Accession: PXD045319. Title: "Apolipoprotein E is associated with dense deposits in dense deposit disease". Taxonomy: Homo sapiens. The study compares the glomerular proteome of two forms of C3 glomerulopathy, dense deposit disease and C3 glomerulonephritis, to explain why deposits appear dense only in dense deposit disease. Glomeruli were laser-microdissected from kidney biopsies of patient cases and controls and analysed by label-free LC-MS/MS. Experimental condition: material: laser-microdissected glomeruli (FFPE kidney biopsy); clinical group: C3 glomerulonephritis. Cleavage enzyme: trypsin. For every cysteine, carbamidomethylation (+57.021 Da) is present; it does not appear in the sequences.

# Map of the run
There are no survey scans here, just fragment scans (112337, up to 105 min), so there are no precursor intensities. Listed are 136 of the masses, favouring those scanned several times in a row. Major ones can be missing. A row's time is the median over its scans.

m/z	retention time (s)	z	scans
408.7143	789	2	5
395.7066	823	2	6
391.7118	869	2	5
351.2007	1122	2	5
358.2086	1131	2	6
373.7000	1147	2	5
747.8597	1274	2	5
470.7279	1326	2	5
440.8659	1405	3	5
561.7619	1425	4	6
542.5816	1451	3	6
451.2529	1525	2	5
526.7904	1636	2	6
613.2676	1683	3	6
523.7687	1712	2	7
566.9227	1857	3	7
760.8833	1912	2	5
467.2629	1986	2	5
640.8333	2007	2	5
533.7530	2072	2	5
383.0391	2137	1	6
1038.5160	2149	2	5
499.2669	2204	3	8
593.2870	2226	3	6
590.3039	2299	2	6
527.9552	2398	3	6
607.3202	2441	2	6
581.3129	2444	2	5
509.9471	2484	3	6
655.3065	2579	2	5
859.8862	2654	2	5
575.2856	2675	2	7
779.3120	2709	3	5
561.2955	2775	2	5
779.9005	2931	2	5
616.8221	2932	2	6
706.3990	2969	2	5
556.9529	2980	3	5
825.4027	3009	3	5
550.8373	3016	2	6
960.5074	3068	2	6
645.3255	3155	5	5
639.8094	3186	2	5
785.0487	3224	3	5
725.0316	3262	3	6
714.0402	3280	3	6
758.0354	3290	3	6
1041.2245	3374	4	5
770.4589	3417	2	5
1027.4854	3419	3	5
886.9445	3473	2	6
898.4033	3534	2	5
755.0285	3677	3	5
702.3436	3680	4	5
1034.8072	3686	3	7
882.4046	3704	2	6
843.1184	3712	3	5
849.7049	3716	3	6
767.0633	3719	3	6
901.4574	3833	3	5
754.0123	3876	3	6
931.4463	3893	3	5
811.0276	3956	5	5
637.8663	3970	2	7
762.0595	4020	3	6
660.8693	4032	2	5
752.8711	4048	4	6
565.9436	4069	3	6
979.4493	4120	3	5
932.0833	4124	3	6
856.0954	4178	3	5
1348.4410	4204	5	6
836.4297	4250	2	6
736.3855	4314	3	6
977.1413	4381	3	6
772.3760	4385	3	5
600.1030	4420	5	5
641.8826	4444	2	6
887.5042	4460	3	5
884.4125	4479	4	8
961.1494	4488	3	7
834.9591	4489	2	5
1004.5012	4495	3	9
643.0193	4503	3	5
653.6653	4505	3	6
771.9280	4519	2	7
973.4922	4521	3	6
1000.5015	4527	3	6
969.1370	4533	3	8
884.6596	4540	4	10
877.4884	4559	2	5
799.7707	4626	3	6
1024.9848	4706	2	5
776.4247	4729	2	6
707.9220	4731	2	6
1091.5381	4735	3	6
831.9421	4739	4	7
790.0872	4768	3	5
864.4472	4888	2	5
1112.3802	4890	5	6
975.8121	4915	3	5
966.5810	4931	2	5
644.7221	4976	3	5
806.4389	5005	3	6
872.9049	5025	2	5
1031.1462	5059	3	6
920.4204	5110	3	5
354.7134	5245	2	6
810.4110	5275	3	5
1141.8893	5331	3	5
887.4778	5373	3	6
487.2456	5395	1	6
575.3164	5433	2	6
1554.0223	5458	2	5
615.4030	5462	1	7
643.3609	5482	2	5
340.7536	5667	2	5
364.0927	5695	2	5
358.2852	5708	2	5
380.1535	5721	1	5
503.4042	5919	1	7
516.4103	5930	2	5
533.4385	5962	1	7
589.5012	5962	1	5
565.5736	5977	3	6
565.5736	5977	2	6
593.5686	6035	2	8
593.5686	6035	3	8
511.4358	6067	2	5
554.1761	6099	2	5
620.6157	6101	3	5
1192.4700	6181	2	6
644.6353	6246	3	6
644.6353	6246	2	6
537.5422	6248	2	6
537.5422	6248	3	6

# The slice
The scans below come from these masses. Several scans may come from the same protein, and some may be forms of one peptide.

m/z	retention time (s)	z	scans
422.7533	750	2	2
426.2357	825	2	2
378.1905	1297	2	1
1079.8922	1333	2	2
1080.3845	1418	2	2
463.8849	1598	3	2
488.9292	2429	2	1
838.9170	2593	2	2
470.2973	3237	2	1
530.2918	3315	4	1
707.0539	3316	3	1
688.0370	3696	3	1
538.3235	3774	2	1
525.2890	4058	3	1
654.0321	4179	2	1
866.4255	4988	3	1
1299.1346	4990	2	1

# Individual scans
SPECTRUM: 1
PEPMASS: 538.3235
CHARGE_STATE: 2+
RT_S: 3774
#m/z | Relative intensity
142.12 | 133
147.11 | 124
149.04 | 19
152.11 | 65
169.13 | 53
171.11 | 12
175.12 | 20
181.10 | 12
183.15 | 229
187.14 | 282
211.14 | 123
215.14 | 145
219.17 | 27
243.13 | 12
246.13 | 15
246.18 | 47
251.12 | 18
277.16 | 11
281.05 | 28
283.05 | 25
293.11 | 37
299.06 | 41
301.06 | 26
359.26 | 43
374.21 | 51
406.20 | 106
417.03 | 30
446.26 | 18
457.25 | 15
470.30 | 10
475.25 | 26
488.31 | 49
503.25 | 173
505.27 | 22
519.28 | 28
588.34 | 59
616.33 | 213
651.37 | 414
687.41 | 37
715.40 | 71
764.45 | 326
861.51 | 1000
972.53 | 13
Marked peaks:
y7+ 861.51
y5+ 651.37
y6+ 764.45
a2+ 187.14
int(PL-CO) 183.15
int(PLYEL) 616.33
int(PLYE) 503.25
b2+ 215.14
y1+ 147.11
int(PL) 211.14
int(LYE) 406.20
int(PLYELV) 715.40
b5+ 588.34
int(PLY) 374.21
y4+ 488.31
y2+ 246.18
y3+ 359.26
int(YE) 293.11
int(LYEL) 519.28
int(TPLY) 475.25
int(YELV) 505.27
int(EL) 243.13
int(LY) 277.16
y4-H2O+ 470.30
Best match: LTPLYELVK (prob. 99%)
Protein: Complement component C7 (C7, P10643)

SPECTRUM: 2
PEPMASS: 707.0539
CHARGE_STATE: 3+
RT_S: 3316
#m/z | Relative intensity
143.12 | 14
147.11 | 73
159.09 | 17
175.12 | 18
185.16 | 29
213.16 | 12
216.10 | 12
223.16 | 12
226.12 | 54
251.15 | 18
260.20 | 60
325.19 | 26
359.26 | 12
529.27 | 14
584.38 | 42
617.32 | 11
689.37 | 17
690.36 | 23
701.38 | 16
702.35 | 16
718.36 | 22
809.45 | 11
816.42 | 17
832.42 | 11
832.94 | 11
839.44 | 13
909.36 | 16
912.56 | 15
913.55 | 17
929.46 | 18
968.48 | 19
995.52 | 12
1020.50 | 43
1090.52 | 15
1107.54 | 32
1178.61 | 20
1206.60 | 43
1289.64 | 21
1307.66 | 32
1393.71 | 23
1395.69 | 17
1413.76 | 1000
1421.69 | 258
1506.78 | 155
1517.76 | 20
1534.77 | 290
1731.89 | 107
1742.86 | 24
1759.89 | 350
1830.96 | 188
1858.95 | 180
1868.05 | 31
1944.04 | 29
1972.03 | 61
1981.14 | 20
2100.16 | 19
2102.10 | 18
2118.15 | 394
Marked peaks:
parent+ 2118.15
b15+ 1759.89
b13+ 1534.77
b12+ 1421.69
a16+ 1830.96
b16+ 1858.95
a13+ 1506.78
a15+ 1731.89
y1+ 147.11
b17+ 1972.03
y2+ 260.20
int(PQ) 226.12
b8+ 1020.50
b10+ 1206.60
y5+ 584.38
b11+ 1307.66
b9+ 1107.54
y17-H2O+ 1944.04
int(VI-CO) 185.16
int(NLP) 325.19
b15-NH3+ 1742.86
b11-H2O+ 1289.64
a10+ 1178.61
b13-NH3+ 1517.76
b14++ 816.42
Imm-W 159.09
b12-H2O++ 702.35
y8+ 912.56
b9-NH3+ 1090.52
int(TN) 216.10
y3+ 359.26
int(VI) 213.16
b5-NH3+ 617.32
Best match: RRYSAWAESVTNLPQVIK isolated at M+1 (prob. 99%)
Protein: Complement component C7 (C7, P10643)

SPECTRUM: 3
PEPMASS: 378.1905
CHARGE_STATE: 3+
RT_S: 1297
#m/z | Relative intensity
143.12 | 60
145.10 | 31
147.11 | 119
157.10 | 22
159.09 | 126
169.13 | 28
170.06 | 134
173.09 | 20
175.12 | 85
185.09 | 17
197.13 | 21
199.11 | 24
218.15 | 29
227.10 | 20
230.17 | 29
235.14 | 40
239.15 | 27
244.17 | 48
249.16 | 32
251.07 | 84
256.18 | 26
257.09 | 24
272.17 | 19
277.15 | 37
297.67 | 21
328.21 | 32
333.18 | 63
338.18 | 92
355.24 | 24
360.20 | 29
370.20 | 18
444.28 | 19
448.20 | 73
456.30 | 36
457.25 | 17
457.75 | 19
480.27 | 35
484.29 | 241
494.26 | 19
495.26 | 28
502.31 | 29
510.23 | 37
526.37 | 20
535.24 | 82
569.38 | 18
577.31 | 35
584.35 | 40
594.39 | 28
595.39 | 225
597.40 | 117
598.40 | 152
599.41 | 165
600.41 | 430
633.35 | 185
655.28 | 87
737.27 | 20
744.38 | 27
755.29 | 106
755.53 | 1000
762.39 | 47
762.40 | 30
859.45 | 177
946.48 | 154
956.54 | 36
Marked peaks:
y5+ 633.35
y7+ 859.45
y8+ 946.48
Imm-W 159.09
y1+ 175.12
y6+ 762.39
y3+ 360.20
y4+ 502.31
y6-H2O+ 744.38
Best match: WSPEMK(+14.02)NAR (prob. 90%)
Protein: Complement component C7 (C7, P10643)

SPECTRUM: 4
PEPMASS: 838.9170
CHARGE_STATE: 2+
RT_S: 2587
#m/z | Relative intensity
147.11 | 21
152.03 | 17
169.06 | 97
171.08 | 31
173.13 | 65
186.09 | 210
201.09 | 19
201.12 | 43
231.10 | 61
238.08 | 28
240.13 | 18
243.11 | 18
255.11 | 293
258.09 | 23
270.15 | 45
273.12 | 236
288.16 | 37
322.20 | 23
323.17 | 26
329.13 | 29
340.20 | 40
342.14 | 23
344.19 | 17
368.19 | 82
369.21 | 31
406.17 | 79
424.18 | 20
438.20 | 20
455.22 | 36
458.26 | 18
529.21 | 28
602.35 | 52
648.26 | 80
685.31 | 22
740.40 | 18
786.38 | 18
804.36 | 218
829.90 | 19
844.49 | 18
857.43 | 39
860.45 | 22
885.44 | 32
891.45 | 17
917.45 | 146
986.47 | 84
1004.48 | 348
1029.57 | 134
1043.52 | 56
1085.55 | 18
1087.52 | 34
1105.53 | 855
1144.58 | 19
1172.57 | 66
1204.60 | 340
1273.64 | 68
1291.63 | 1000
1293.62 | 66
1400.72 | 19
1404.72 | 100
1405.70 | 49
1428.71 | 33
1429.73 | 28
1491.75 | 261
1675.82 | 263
Marked peaks:
y12+ 1291.63
y10+ 1105.53
y9+ 1004.48
y11+ 1204.60
b3-H2O+ 255.11
y14+ 1491.75
b3+ 273.12
y7+ 804.36
b2+ 186.09
y8+ 917.45
b10+ 1029.57
y13+ 1404.72
b2-NH3+ 169.06
y9-H2O+ 986.47
b4-H2O+ 368.19
y6+ 648.26
int(SI-CO) 173.13
y2-H2O+ 231.10
int(SIS-H2O) 270.15
int(SI) 201.12
int(SIS) 288.16
b5-H2O+ 455.22
y10-H2O+ 1087.52
int(PCA) 329.13
int(PCAAE) 529.21
int(PC) 258.09
int(AE) 201.09
Best match: GQSISVTSIRPCAAET (prob. 99%)
Protein: Complement component C7 (C7, P10643)

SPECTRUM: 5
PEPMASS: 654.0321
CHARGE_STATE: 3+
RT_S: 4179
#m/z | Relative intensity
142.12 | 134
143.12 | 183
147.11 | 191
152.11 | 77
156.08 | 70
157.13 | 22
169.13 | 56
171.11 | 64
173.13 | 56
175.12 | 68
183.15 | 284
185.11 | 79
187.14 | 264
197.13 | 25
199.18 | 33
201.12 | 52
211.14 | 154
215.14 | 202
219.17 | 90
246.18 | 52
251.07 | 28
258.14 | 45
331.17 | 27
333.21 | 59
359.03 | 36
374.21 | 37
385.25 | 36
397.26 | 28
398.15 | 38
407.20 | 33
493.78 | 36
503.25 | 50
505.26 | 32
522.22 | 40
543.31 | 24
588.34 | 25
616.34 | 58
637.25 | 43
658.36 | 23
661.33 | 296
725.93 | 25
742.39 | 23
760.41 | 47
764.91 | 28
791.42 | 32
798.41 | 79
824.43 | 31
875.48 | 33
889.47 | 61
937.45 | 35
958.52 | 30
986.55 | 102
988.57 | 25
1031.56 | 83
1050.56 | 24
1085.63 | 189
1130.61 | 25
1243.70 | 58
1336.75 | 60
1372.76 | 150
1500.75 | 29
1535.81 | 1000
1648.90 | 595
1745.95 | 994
Compared with scan 1, this peptide measures about 884.44 Da heavier. The peaks in common include that scan's b2+, b5+, y1+ and y2+. Shifted by that mass: scan 1's y3+ to 1243.70 (y11+ here), y4+ to 1372.76 (y12+ here), y5+ to 1535.81 (y13+ here), y6+ to 1648.90 (y14+ here), y7+ to 1745.95 (y15+ here).
Marked peaks:
y13+ 1535.81
y15+ 1745.95
y14+ 1648.90
y6+ 661.33
int(PL-CO) 183.15
a2+ 187.14
b2+ 215.14
y1+ 147.11
int(PL) 211.14
y12+ 1372.76
y9+ 1031.56
y3+ 333.21
y16+++ 616.34
y11+ 1243.70
y2+ 246.18
int(PLYE) 503.25
y7+ 760.41
int(ASV) 258.14
int(PLY) 374.21
y6++ 331.17
b5+ 588.34
b2-H2O+ 197.13
y10+ 1130.61
y7-H2O+ 742.39
Best match: LTPLYELVK(+14.02)EVPCASVK (prob. 80%) or LTPLYELVKE(+14.02)VPCASVK (prob. 10%)
The peaks do not settle the modification site.
Protein: Complement component C7 (C7, P10643)

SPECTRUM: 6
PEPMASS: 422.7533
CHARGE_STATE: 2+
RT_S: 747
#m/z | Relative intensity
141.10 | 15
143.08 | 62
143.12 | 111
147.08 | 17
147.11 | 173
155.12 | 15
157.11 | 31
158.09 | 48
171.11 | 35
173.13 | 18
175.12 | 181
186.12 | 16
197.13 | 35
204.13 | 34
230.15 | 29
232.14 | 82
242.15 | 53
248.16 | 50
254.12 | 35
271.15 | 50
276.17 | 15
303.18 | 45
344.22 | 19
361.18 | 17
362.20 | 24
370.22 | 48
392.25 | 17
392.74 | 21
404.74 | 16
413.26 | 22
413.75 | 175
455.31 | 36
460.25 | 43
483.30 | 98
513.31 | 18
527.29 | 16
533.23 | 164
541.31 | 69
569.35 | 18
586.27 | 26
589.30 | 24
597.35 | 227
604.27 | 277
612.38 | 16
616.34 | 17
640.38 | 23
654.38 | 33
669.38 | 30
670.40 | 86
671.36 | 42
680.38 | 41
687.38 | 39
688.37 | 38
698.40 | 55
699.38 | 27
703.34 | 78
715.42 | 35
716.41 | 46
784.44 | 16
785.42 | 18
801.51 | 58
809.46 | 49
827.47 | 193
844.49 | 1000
Marked peaks:
b5+ 597.35
parent-H2O++ 413.75
y1+ 147.11
b4+ 483.30
a6+ 670.40
b6+ 698.40
y2+ 248.16
b2+ 271.15
b3+ 370.22
b6-H2O+ 680.38
a4+ 455.31
b2-NH3+ 254.12
y2-H2O+ 230.15
y3+ 362.20
a5+ 569.35
Best match: NRVINTK (prob. 98%)
Protein: Complement component C7 (C7, P10643)
Probable second peptide in the scan: AAVAGEDGR/2 at m/z 423.21, with b2+ 143.08, y1+ 175.12, y2+ 232.14, b3+ 242.15, y5+ 533.23, y6+ 604.27, y7+ 703.34

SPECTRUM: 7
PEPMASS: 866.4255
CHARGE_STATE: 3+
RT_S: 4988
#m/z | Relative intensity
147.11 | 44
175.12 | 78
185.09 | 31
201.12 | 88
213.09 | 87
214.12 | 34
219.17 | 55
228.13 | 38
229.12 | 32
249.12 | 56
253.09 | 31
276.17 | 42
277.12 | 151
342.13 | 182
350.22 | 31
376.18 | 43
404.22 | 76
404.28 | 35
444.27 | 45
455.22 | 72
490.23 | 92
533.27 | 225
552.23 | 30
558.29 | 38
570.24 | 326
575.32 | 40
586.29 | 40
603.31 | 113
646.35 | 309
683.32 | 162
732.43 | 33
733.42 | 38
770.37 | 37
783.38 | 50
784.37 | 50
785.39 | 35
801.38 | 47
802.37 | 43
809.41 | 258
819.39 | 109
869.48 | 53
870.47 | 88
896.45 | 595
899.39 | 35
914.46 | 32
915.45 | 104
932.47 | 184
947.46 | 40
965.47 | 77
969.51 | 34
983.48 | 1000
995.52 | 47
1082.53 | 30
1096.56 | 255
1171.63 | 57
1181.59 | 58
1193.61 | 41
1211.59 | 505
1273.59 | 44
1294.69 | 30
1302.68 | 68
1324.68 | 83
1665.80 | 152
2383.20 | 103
Marked peaks:
y8+ 983.48
y7+ 896.45
y10+ 1211.59
int(PDEID) 570.24
y5+ 646.35
y6+ 809.41
y9+ 1096.56
y4+ 533.27
b8+ 932.47
int(PDE) 342.13
int(PDEIDI) 683.32
y14+ 1665.80
b2+ 277.12
b5+ 603.31
b7+ 819.39
b8-NH3+ 915.45
b4+ 490.23
int(IS) 201.12
int(PD) 213.09
y11+ 1324.68
y1+ 175.12
y8-H2O+ 965.47
y3+ 404.22
int(ELPD) 455.22
a2+ 249.12
b7-H2O+ 801.38
b11+ 1273.59
b3+ 376.18
y2+ 276.17
a5+ 575.32
b5-NH3+ 586.29
int(NI) 228.13
int(VN) 214.12
int(EV) 229.12
b8-H2O+ 914.46
int(PD-CO) 185.09
Best match: FEVNISELPDEIDISSYIEQTR (prob. 99%)
Protein: Spliceosome RNA helicase DDX39B (DDX39B, Q13838)
Probable second peptide in the scan: VIHDNFGIVEGLMTTVHAITATQK/3 at m/z 865.79, with y1+ 147.11, b3+ 350.22, y7+ 732.43, b7+ 783.38, y8+ 869.48, b11+ 1181.59, b12+ 1294.69, y22+ 2383.20

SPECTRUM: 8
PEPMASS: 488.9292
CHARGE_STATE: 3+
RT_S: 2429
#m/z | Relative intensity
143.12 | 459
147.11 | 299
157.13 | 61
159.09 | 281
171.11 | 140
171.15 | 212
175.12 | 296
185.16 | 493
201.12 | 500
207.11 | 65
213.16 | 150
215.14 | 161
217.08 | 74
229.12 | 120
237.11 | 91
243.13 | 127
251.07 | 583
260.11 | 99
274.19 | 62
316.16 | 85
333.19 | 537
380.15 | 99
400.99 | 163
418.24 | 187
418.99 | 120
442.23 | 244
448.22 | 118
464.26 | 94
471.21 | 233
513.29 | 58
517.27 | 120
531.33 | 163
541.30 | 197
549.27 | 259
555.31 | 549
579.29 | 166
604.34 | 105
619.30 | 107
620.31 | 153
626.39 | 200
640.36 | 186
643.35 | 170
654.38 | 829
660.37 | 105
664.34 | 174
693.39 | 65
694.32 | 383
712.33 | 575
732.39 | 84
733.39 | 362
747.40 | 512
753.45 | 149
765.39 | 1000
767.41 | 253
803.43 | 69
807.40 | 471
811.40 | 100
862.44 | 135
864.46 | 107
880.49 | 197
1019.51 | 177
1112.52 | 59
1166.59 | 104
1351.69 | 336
Marked peaks:
b6+ 654.38
y5+ 712.33
b5+ 555.31
y2+ 333.19
y5-H2O+ 694.32
y11+ 1351.69
y1+ 147.11
Imm-W 159.09
y4+ 549.27
int(PK(+14.02)SD) 442.23
a6+ 626.39
int(PK(+14.02)SDV) 541.30
b7+ 753.45
y3+ 448.22
y10-NH3++ 619.30
y6+ 811.40
int(YTD) 380.15
y2-NH3+ 316.16
y9+ 1112.52
Best match: IPK(+14.02)SDVVYTDWK (prob. 85%)
Protein: Alpha-1-acid glycoprotein 1 (ORM1, P02763)

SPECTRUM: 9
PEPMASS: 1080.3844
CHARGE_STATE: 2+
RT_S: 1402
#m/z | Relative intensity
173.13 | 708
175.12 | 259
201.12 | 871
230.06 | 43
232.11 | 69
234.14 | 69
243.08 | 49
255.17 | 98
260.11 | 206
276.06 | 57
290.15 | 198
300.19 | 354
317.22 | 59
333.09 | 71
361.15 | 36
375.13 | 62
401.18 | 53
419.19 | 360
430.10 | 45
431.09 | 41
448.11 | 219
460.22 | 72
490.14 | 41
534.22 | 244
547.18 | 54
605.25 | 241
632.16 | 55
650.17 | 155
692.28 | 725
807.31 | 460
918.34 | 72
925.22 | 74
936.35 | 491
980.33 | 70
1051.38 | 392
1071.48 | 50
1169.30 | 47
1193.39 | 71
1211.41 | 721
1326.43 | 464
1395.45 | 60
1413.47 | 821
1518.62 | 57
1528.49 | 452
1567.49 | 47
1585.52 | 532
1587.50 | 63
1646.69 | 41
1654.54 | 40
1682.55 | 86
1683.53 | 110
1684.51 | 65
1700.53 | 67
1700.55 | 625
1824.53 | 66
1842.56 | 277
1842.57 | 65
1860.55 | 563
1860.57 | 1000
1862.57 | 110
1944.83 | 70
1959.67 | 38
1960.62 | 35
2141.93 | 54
Marked peaks:
y16+ 1860.57
b2+ 201.12
y12+ 1413.47
y6+ 692.28
y10+ 1211.41
a2+ 173.13
y15+ 1700.55
y14+ 1585.52
y8+ 936.35
y11+ 1326.43
y7+ 807.31
y13+ 1528.49
y9+ 1051.38
y3+ 419.19
b3+ 300.19
y16-H2O+ 1842.56
y1+ 175.12
y4+ 534.22
y5+ 605.25
int(CN(+0.98)GD) 448.11
int(VC) 260.11
y2+ 290.15
y15-NH3+ 1683.53
y8-H2O+ 918.34
b4+ 460.22
int(CN(+0.98)G) 333.09
y10-H2O+ 1193.39
y17++ 980.33
int(VC-CO) 232.11
y12-H2O+ 1395.45
int(CN(+0.98)) 276.06
y14-H2O+ 1567.49
Best match: SLVCN(+0.98)GDSDCDEDSADEDR (prob. 99%)
Protein: Complement component C7 (C7, P10643)

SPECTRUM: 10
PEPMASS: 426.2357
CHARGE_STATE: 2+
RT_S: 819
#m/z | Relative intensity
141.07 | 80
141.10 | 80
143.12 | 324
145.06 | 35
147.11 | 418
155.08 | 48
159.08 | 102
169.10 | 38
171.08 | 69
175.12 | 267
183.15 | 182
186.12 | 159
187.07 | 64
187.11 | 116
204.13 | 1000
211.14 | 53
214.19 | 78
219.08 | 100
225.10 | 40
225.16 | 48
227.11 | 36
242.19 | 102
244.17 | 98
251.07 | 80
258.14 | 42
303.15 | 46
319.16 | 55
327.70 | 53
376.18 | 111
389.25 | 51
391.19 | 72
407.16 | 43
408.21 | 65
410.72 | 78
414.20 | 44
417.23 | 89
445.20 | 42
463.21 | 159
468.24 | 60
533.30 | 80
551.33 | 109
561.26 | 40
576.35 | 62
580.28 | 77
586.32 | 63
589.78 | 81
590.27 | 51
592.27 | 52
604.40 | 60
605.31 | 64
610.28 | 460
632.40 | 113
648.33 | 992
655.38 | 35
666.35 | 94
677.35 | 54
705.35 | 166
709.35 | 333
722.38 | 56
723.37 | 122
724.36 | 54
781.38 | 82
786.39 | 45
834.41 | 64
Marked peaks:
y2+ 204.13
b6+ 648.33
y6+ 610.28
y1+ 147.11
y7+ 709.35
b7+ 705.35
y5+ 463.21
y2-H2O+ 186.12
y2-NH3+ 187.11
y4+ 376.18
b2+ 242.19
parent-H2O++ 417.23
b5+ 533.30
a2+ 214.19
y3+ 319.16
y6-H2O+ 592.27
b3+ 389.25
b2-NH3+ 225.16
int(FSGD) 407.16
y5-H2O+ 445.20
int(SG) 145.06
Best match: K(+14.02)VFSGDGK (prob. 90%)
Protein: Complement component C7 (C7, P10643)

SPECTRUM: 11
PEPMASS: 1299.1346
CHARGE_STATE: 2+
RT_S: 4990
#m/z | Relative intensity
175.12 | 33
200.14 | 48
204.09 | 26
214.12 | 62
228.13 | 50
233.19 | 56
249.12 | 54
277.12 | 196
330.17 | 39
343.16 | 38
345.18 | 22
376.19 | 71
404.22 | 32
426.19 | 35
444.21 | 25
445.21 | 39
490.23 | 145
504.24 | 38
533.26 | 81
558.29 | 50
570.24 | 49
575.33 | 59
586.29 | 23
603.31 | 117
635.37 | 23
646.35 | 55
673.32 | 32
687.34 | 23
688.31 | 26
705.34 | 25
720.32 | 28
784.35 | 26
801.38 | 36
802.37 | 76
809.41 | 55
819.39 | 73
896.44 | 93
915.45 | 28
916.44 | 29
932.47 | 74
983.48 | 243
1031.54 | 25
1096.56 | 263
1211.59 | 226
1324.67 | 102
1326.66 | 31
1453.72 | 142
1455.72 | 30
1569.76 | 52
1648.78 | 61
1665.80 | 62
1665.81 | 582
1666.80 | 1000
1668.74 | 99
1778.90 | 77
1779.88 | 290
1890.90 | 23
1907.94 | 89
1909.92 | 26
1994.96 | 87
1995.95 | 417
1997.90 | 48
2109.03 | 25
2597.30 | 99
The same neutral mass as scan 7, in a different charge state and at about the same time. Recurring here: scan 7's y5+, y6+, y7+, y8+, y9+, y10+, y11+ and y14+.
Marked peaks:
y9+ 1096.56
y8+ 983.48
y10+ 1211.59
b2+ 277.12
b4+ 490.23
y12+ 1453.72
b5+ 603.31
y11+ 1324.67
y7+ 896.44
y16+ 1907.94
y17+ 1994.96
y4+ 533.26
y15+ 1778.90
b7-NH3+ 802.37
b8+ 932.47
b7+ 819.39
b3+ 376.19
y14+ 1665.80
int(VN) 214.12
y14-NH3+ 1648.78
y5+ 646.35
y6+ 809.41
a2+ 249.12
int(NI) 228.13
int(PDEID) 570.24
int(NI-CO) 200.14
int(ISE) 330.17
int(EVN) 343.16
b7-H2O+ 801.38
y1+ 175.12
y3+ 404.22
b6-NH3+ 673.32
b8-NH3+ 915.45
int(NISE) 444.21
y16-NH3+ 1890.90
b5-NH3+ 586.29
Best match: FEVNISELPDEIDISSYIEQTR (prob. 99%)
Protein: Spliceosome RNA helicase DDX39B (DDX39B, Q13838)

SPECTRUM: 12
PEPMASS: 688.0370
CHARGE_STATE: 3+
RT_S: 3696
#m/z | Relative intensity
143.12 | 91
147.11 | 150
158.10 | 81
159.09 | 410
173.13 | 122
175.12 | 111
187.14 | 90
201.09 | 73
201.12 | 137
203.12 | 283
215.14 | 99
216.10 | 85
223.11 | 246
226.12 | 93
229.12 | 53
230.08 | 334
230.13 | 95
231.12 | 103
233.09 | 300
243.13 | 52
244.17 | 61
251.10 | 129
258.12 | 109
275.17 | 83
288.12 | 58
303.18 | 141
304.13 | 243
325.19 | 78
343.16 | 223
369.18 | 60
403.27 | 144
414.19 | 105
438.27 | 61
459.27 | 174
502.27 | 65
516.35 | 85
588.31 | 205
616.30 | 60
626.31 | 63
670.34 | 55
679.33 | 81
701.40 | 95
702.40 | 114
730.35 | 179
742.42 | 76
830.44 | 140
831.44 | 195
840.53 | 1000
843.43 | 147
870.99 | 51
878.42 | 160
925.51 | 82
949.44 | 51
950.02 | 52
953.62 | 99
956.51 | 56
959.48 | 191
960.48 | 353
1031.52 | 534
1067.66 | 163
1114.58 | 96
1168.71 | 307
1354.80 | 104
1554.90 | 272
Marked peaks:
y7+ 840.53
Imm-W 159.09
y10+ 1168.71
b2-H2O+ 233.09
y14+ 1554.90
a2+ 223.11
b3-H2O+ 304.13
y9+ 1067.66
y1+ 147.11
y3+ 403.27
b2+ 251.10
y12+ 1354.80
y8+ 953.62
y4+ 516.35
y2+ 275.17
int(NLP) 325.19
y13++ 742.42
int(LPQV) 438.27
int(AES) 288.12
y17++ 950.02
y15++ 870.99
Best match: YSAWAESVTNLPQVIKQK (prob. 99%)
Protein: Complement component C7 (C7, P10643)
Probable second peptide in the scan: DNLAEELEGVAGR/2 at m/z 686.84, with y1+ 175.12, b2+ 230.08, y3+ 303.18, y5+ 459.27, y6+ 588.31, y7+ 701.40, y8+ 830.44, y9+ 959.48

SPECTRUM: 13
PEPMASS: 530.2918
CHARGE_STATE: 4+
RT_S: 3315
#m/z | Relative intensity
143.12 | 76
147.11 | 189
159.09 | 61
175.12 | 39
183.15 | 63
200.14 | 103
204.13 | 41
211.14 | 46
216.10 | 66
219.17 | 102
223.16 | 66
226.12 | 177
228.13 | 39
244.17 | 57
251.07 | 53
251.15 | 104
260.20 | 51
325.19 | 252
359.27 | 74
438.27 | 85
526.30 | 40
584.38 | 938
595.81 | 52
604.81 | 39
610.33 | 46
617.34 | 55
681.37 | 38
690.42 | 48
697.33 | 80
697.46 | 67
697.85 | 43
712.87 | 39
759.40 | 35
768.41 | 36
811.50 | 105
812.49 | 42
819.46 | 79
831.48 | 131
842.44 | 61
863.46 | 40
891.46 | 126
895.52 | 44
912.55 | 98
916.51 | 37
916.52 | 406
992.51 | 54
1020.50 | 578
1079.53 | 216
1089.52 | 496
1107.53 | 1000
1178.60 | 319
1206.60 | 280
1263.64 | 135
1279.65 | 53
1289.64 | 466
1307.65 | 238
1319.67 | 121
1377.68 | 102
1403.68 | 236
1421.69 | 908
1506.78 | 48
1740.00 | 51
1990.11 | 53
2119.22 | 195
Marked peaks:
b9+ 1107.53
y5+ 584.38
b12+ 1421.69
b8+ 1020.50
b9-H2O+ 1089.52
b11-H2O+ 1289.64
a10+ 1178.60
b10+ 1206.60
int(NLP) 325.19
b11+ 1307.65
b12-H2O+ 1403.68
a9+ 1079.53
y1+ 147.11
int(PQ) 226.12
b7+ 891.46
y7+ 811.50
int(NL-CO) 200.14
y8+ 912.55
int(LPQV) 438.27
y3+ 359.27
y6+ 697.46
int(TN) 216.10
int(LP-CO) 183.15
Imm-W 159.09
y4++ 244.17
a8+ 992.51
a11+ 1279.65
y2+ 260.20
int(LP) 211.14
y8-NH3+ 895.52
a7+ 863.46
int(NL) 228.13
Best match: RRYSAWAESVTNLPQVIK (prob. 99%)
Protein: Complement component C7 (C7, P10643)

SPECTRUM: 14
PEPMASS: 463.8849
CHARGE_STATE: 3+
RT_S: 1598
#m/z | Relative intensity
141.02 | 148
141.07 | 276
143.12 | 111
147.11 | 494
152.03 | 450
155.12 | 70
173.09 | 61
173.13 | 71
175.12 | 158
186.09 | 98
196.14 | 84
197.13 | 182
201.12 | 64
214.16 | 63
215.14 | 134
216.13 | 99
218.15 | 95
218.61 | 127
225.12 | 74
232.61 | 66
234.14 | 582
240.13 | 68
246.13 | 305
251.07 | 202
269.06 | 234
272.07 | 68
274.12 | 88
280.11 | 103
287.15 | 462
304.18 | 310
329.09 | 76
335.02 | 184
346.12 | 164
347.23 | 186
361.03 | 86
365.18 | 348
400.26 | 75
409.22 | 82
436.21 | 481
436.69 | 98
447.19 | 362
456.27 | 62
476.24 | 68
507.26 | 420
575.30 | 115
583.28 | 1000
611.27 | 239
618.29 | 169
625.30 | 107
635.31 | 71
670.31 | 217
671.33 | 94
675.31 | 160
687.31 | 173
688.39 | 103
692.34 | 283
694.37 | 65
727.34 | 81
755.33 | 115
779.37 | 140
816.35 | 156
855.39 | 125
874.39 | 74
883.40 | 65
Marked peaks:
a4+ 583.28
y2+ 234.14
y1+ 147.11
a3+ 436.21
b2-NH3+ 287.15
y4+ 507.26
b3-NH3+ 447.19
b2+ 304.18
int(CI-CO) 246.13
y6+ 692.34
b4+ 611.27
y3+ 347.23
y5-NH3+ 618.29
int(GQC) 346.12
y6-NH3+ 675.31
y7+ 779.37
a7+ 855.39
b6+ 755.33
y2-H2O+ 216.13
int(GQ) 186.09
int(CI) 274.12
int(IS-CO) 173.13
y5+ 635.31
b3++ 232.61
b7+ 883.40
int(IS) 201.12
Best match: FRCFSGQCISK (prob. 99%)
Protein: Complement component C7 (C7, P10643)

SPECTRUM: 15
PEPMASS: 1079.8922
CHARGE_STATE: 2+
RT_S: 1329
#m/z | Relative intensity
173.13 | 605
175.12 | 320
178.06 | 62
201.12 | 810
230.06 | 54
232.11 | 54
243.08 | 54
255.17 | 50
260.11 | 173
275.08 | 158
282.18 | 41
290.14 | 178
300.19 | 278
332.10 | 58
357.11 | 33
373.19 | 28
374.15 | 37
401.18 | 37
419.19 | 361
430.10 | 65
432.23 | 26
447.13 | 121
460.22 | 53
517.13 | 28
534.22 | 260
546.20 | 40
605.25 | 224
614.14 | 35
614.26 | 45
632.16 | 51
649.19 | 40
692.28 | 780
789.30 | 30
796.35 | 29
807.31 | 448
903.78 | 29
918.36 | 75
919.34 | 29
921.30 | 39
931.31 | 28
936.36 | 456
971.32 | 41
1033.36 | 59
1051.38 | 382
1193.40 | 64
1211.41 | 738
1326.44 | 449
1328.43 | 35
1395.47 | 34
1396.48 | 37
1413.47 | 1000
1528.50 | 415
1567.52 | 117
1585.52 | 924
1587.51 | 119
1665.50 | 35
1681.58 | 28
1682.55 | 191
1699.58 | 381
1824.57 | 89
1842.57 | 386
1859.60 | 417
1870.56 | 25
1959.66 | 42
Compared with scan 9, the neutral mass is about 0.98 Da lighter. Recurring here: that scan's y7+, y8+, y9+, y10+, y11+, y12+, y13+ and y14+. Moved by the same mass: scan 9's y15+ to 1699.58, y16+ to 1859.60.
Marked peaks:
y12+ 1413.47
y14+ 1585.52
b2+ 201.12
y6+ 692.28
y10+ 1211.41
a2+ 173.13
y8+ 936.36
y11+ 1326.44
y7+ 807.31
y16+ 1859.60
y13+ 1528.50
y16-NH3+ 1842.57
y9+ 1051.38
y15+ 1699.58
y3+ 419.19
y1+ 175.12
b3+ 300.19
y4+ 534.22
y5+ 605.25
y2+ 290.14
int(VC) 260.11
int(CN) 275.08
int(CNGD) 447.13
y14-H2O+ 1567.52
y10-H2O+ 1193.40
y9-H2O+ 1033.36
int(CNG) 332.10
int(VC-CO) 232.11
b4+ 460.22
b6-NH3+ 614.26
y17-NH3++ 971.32
b3-H2O+ 282.18
y16-H2O++ 921.30
int(VCN) 374.15
y3-H2O+ 401.18
y12-H2O+ M+1 1396.48
y12-H2O+ 1395.47
y7-H2O+ 789.30
int(LVC) 373.19
a4+ 432.23
Best match: SLVCNGDSDCDEDSADEDR (prob. 99%)
Protein: Complement component C7 (C7, P10643)

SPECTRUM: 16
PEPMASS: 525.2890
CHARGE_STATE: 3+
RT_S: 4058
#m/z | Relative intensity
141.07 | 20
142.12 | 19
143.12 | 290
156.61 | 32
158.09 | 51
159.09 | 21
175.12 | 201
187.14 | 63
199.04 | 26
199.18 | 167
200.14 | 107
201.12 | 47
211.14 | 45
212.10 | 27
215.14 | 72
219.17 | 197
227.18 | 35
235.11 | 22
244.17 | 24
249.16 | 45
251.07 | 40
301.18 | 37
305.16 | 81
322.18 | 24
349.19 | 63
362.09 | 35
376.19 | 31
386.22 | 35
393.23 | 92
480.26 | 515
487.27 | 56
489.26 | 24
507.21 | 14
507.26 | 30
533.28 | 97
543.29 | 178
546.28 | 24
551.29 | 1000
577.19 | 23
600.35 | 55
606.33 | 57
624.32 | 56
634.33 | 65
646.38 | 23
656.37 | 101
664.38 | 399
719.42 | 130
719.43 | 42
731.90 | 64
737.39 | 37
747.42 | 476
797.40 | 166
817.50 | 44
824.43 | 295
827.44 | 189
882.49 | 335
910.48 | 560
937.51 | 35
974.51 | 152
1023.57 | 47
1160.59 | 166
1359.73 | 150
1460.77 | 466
Marked peaks:
y5+ 551.29
b7+ 910.48
y4+ 480.26
b6+ 747.42
y12+ 1460.77
y6+ 664.38
a7+ 882.49
y1+ 175.12
y7+ 827.44
y9+ 1160.59
y8+ 974.51
y11+ 1359.73
a6+ 719.42
int(GK(+14.02)) 200.14
y5-H2O+ 533.28
y3+ 393.23
y2-NH3+ 305.16
b2+ 215.14
a2+ 187.14
int(TGK(+14.02)W) 487.27
b5+ 600.35
y1-NH3+ 158.09
b8+ 1023.57
int(GK(+14.02)W) 386.22
y2+ 322.18
a3+ 244.17
Imm-W 159.09
Best match: ITGK(+14.02)WFYIASAFR (prob. 85%)
Protein: Alpha-1-acid glycoprotein 1 (ORM1, P02763) (or a close relative)

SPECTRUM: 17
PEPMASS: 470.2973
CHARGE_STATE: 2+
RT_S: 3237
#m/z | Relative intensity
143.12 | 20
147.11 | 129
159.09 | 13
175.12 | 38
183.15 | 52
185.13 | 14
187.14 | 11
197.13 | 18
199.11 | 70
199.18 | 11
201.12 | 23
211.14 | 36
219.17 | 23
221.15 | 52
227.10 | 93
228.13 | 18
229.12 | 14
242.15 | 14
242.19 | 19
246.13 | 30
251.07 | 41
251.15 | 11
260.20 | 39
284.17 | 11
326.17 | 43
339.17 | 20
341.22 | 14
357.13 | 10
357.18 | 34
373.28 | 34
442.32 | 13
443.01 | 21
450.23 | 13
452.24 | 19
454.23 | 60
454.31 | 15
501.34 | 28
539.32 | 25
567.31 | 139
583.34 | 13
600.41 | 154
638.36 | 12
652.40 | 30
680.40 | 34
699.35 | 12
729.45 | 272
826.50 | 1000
Marked peaks:
y7+ 826.50
y6+ 729.45
y5+ 600.41
b5+ 567.31
y1+ 147.11
int(PE) 227.10
int(PE-CO) 199.11
int(PEVQ) 454.23
a2+ 183.15
int(PEV) 326.17
y2+ 260.20
b2+ 211.14
int(EVQ) 357.18
y3+ 373.28
b6+ 680.40
a6+ 652.40
y4+ 501.34
a5+ 539.32
int(EV-CO) 201.12
int(EVQ-H2O) 339.17
y2-H2O+ 242.19
int(VQ) 228.13
int(VQLL) 454.31
int(QL) 242.15
int(VQL) 341.22
int(EV) 229.12
Best match: LPEVQLLK (prob. 99%)
Protein: Periaxin (PRX, Q9BXM0)

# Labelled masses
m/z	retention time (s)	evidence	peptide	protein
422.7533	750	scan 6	NRVINTK	C7
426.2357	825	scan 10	K(+14.02)VFSGDGK	C7
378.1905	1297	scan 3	WSPEMK(+14.02)NAR	C7
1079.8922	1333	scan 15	SLVCNGDSDCDEDSADEDR	C7
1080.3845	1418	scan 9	SLVCN(+0.98)GDSDCDEDSADEDR	C7
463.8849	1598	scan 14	FRCFSGQCISK	C7
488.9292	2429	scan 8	IPK(+14.02)SDVVYTDWK	ORM1
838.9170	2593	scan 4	GQSISVTSIRPCAAET	C7
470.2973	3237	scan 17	LPEVQLLK	PRX
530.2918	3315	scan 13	RRYSAWAESVTNLPQVIK	C7
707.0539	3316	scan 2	RRYSAWAESVTNLPQVIK isolated at M+1	C7
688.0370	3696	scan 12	YSAWAESVTNLPQVIKQK	C7
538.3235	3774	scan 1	LTPLYELVK	C7
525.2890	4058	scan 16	ITGK(+14.02)WFYIASAFR	ORM1 (or a close relative)
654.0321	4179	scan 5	LTPLYELVK(+14.02)EVPCASVK (site uncertain)	C7
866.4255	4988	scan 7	FEVNISELPDEIDISSYIEQTR	DDX39B
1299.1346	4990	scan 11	FEVNISELPDEIDISSYIEQTR	DDX39B

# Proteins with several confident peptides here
- Scans 1, 2, 3, 4, 5, 6, 9, 10, 12, 13, 14 and 15: 10 peptides of Complement component C7 (C7, P10643). These scans cover residues 89-118, 153-159, 167-174, 401-437, 679-687 and 827-842 of its 843 residues.
- Scans 8 and 16: 2 peptides of Alpha-1-acid glycoprotein 1 (ORM1, P02763). These scans cover residues 39-51 and 168-179 of its 201 residues. 1 of the peptides could also come from a close relative.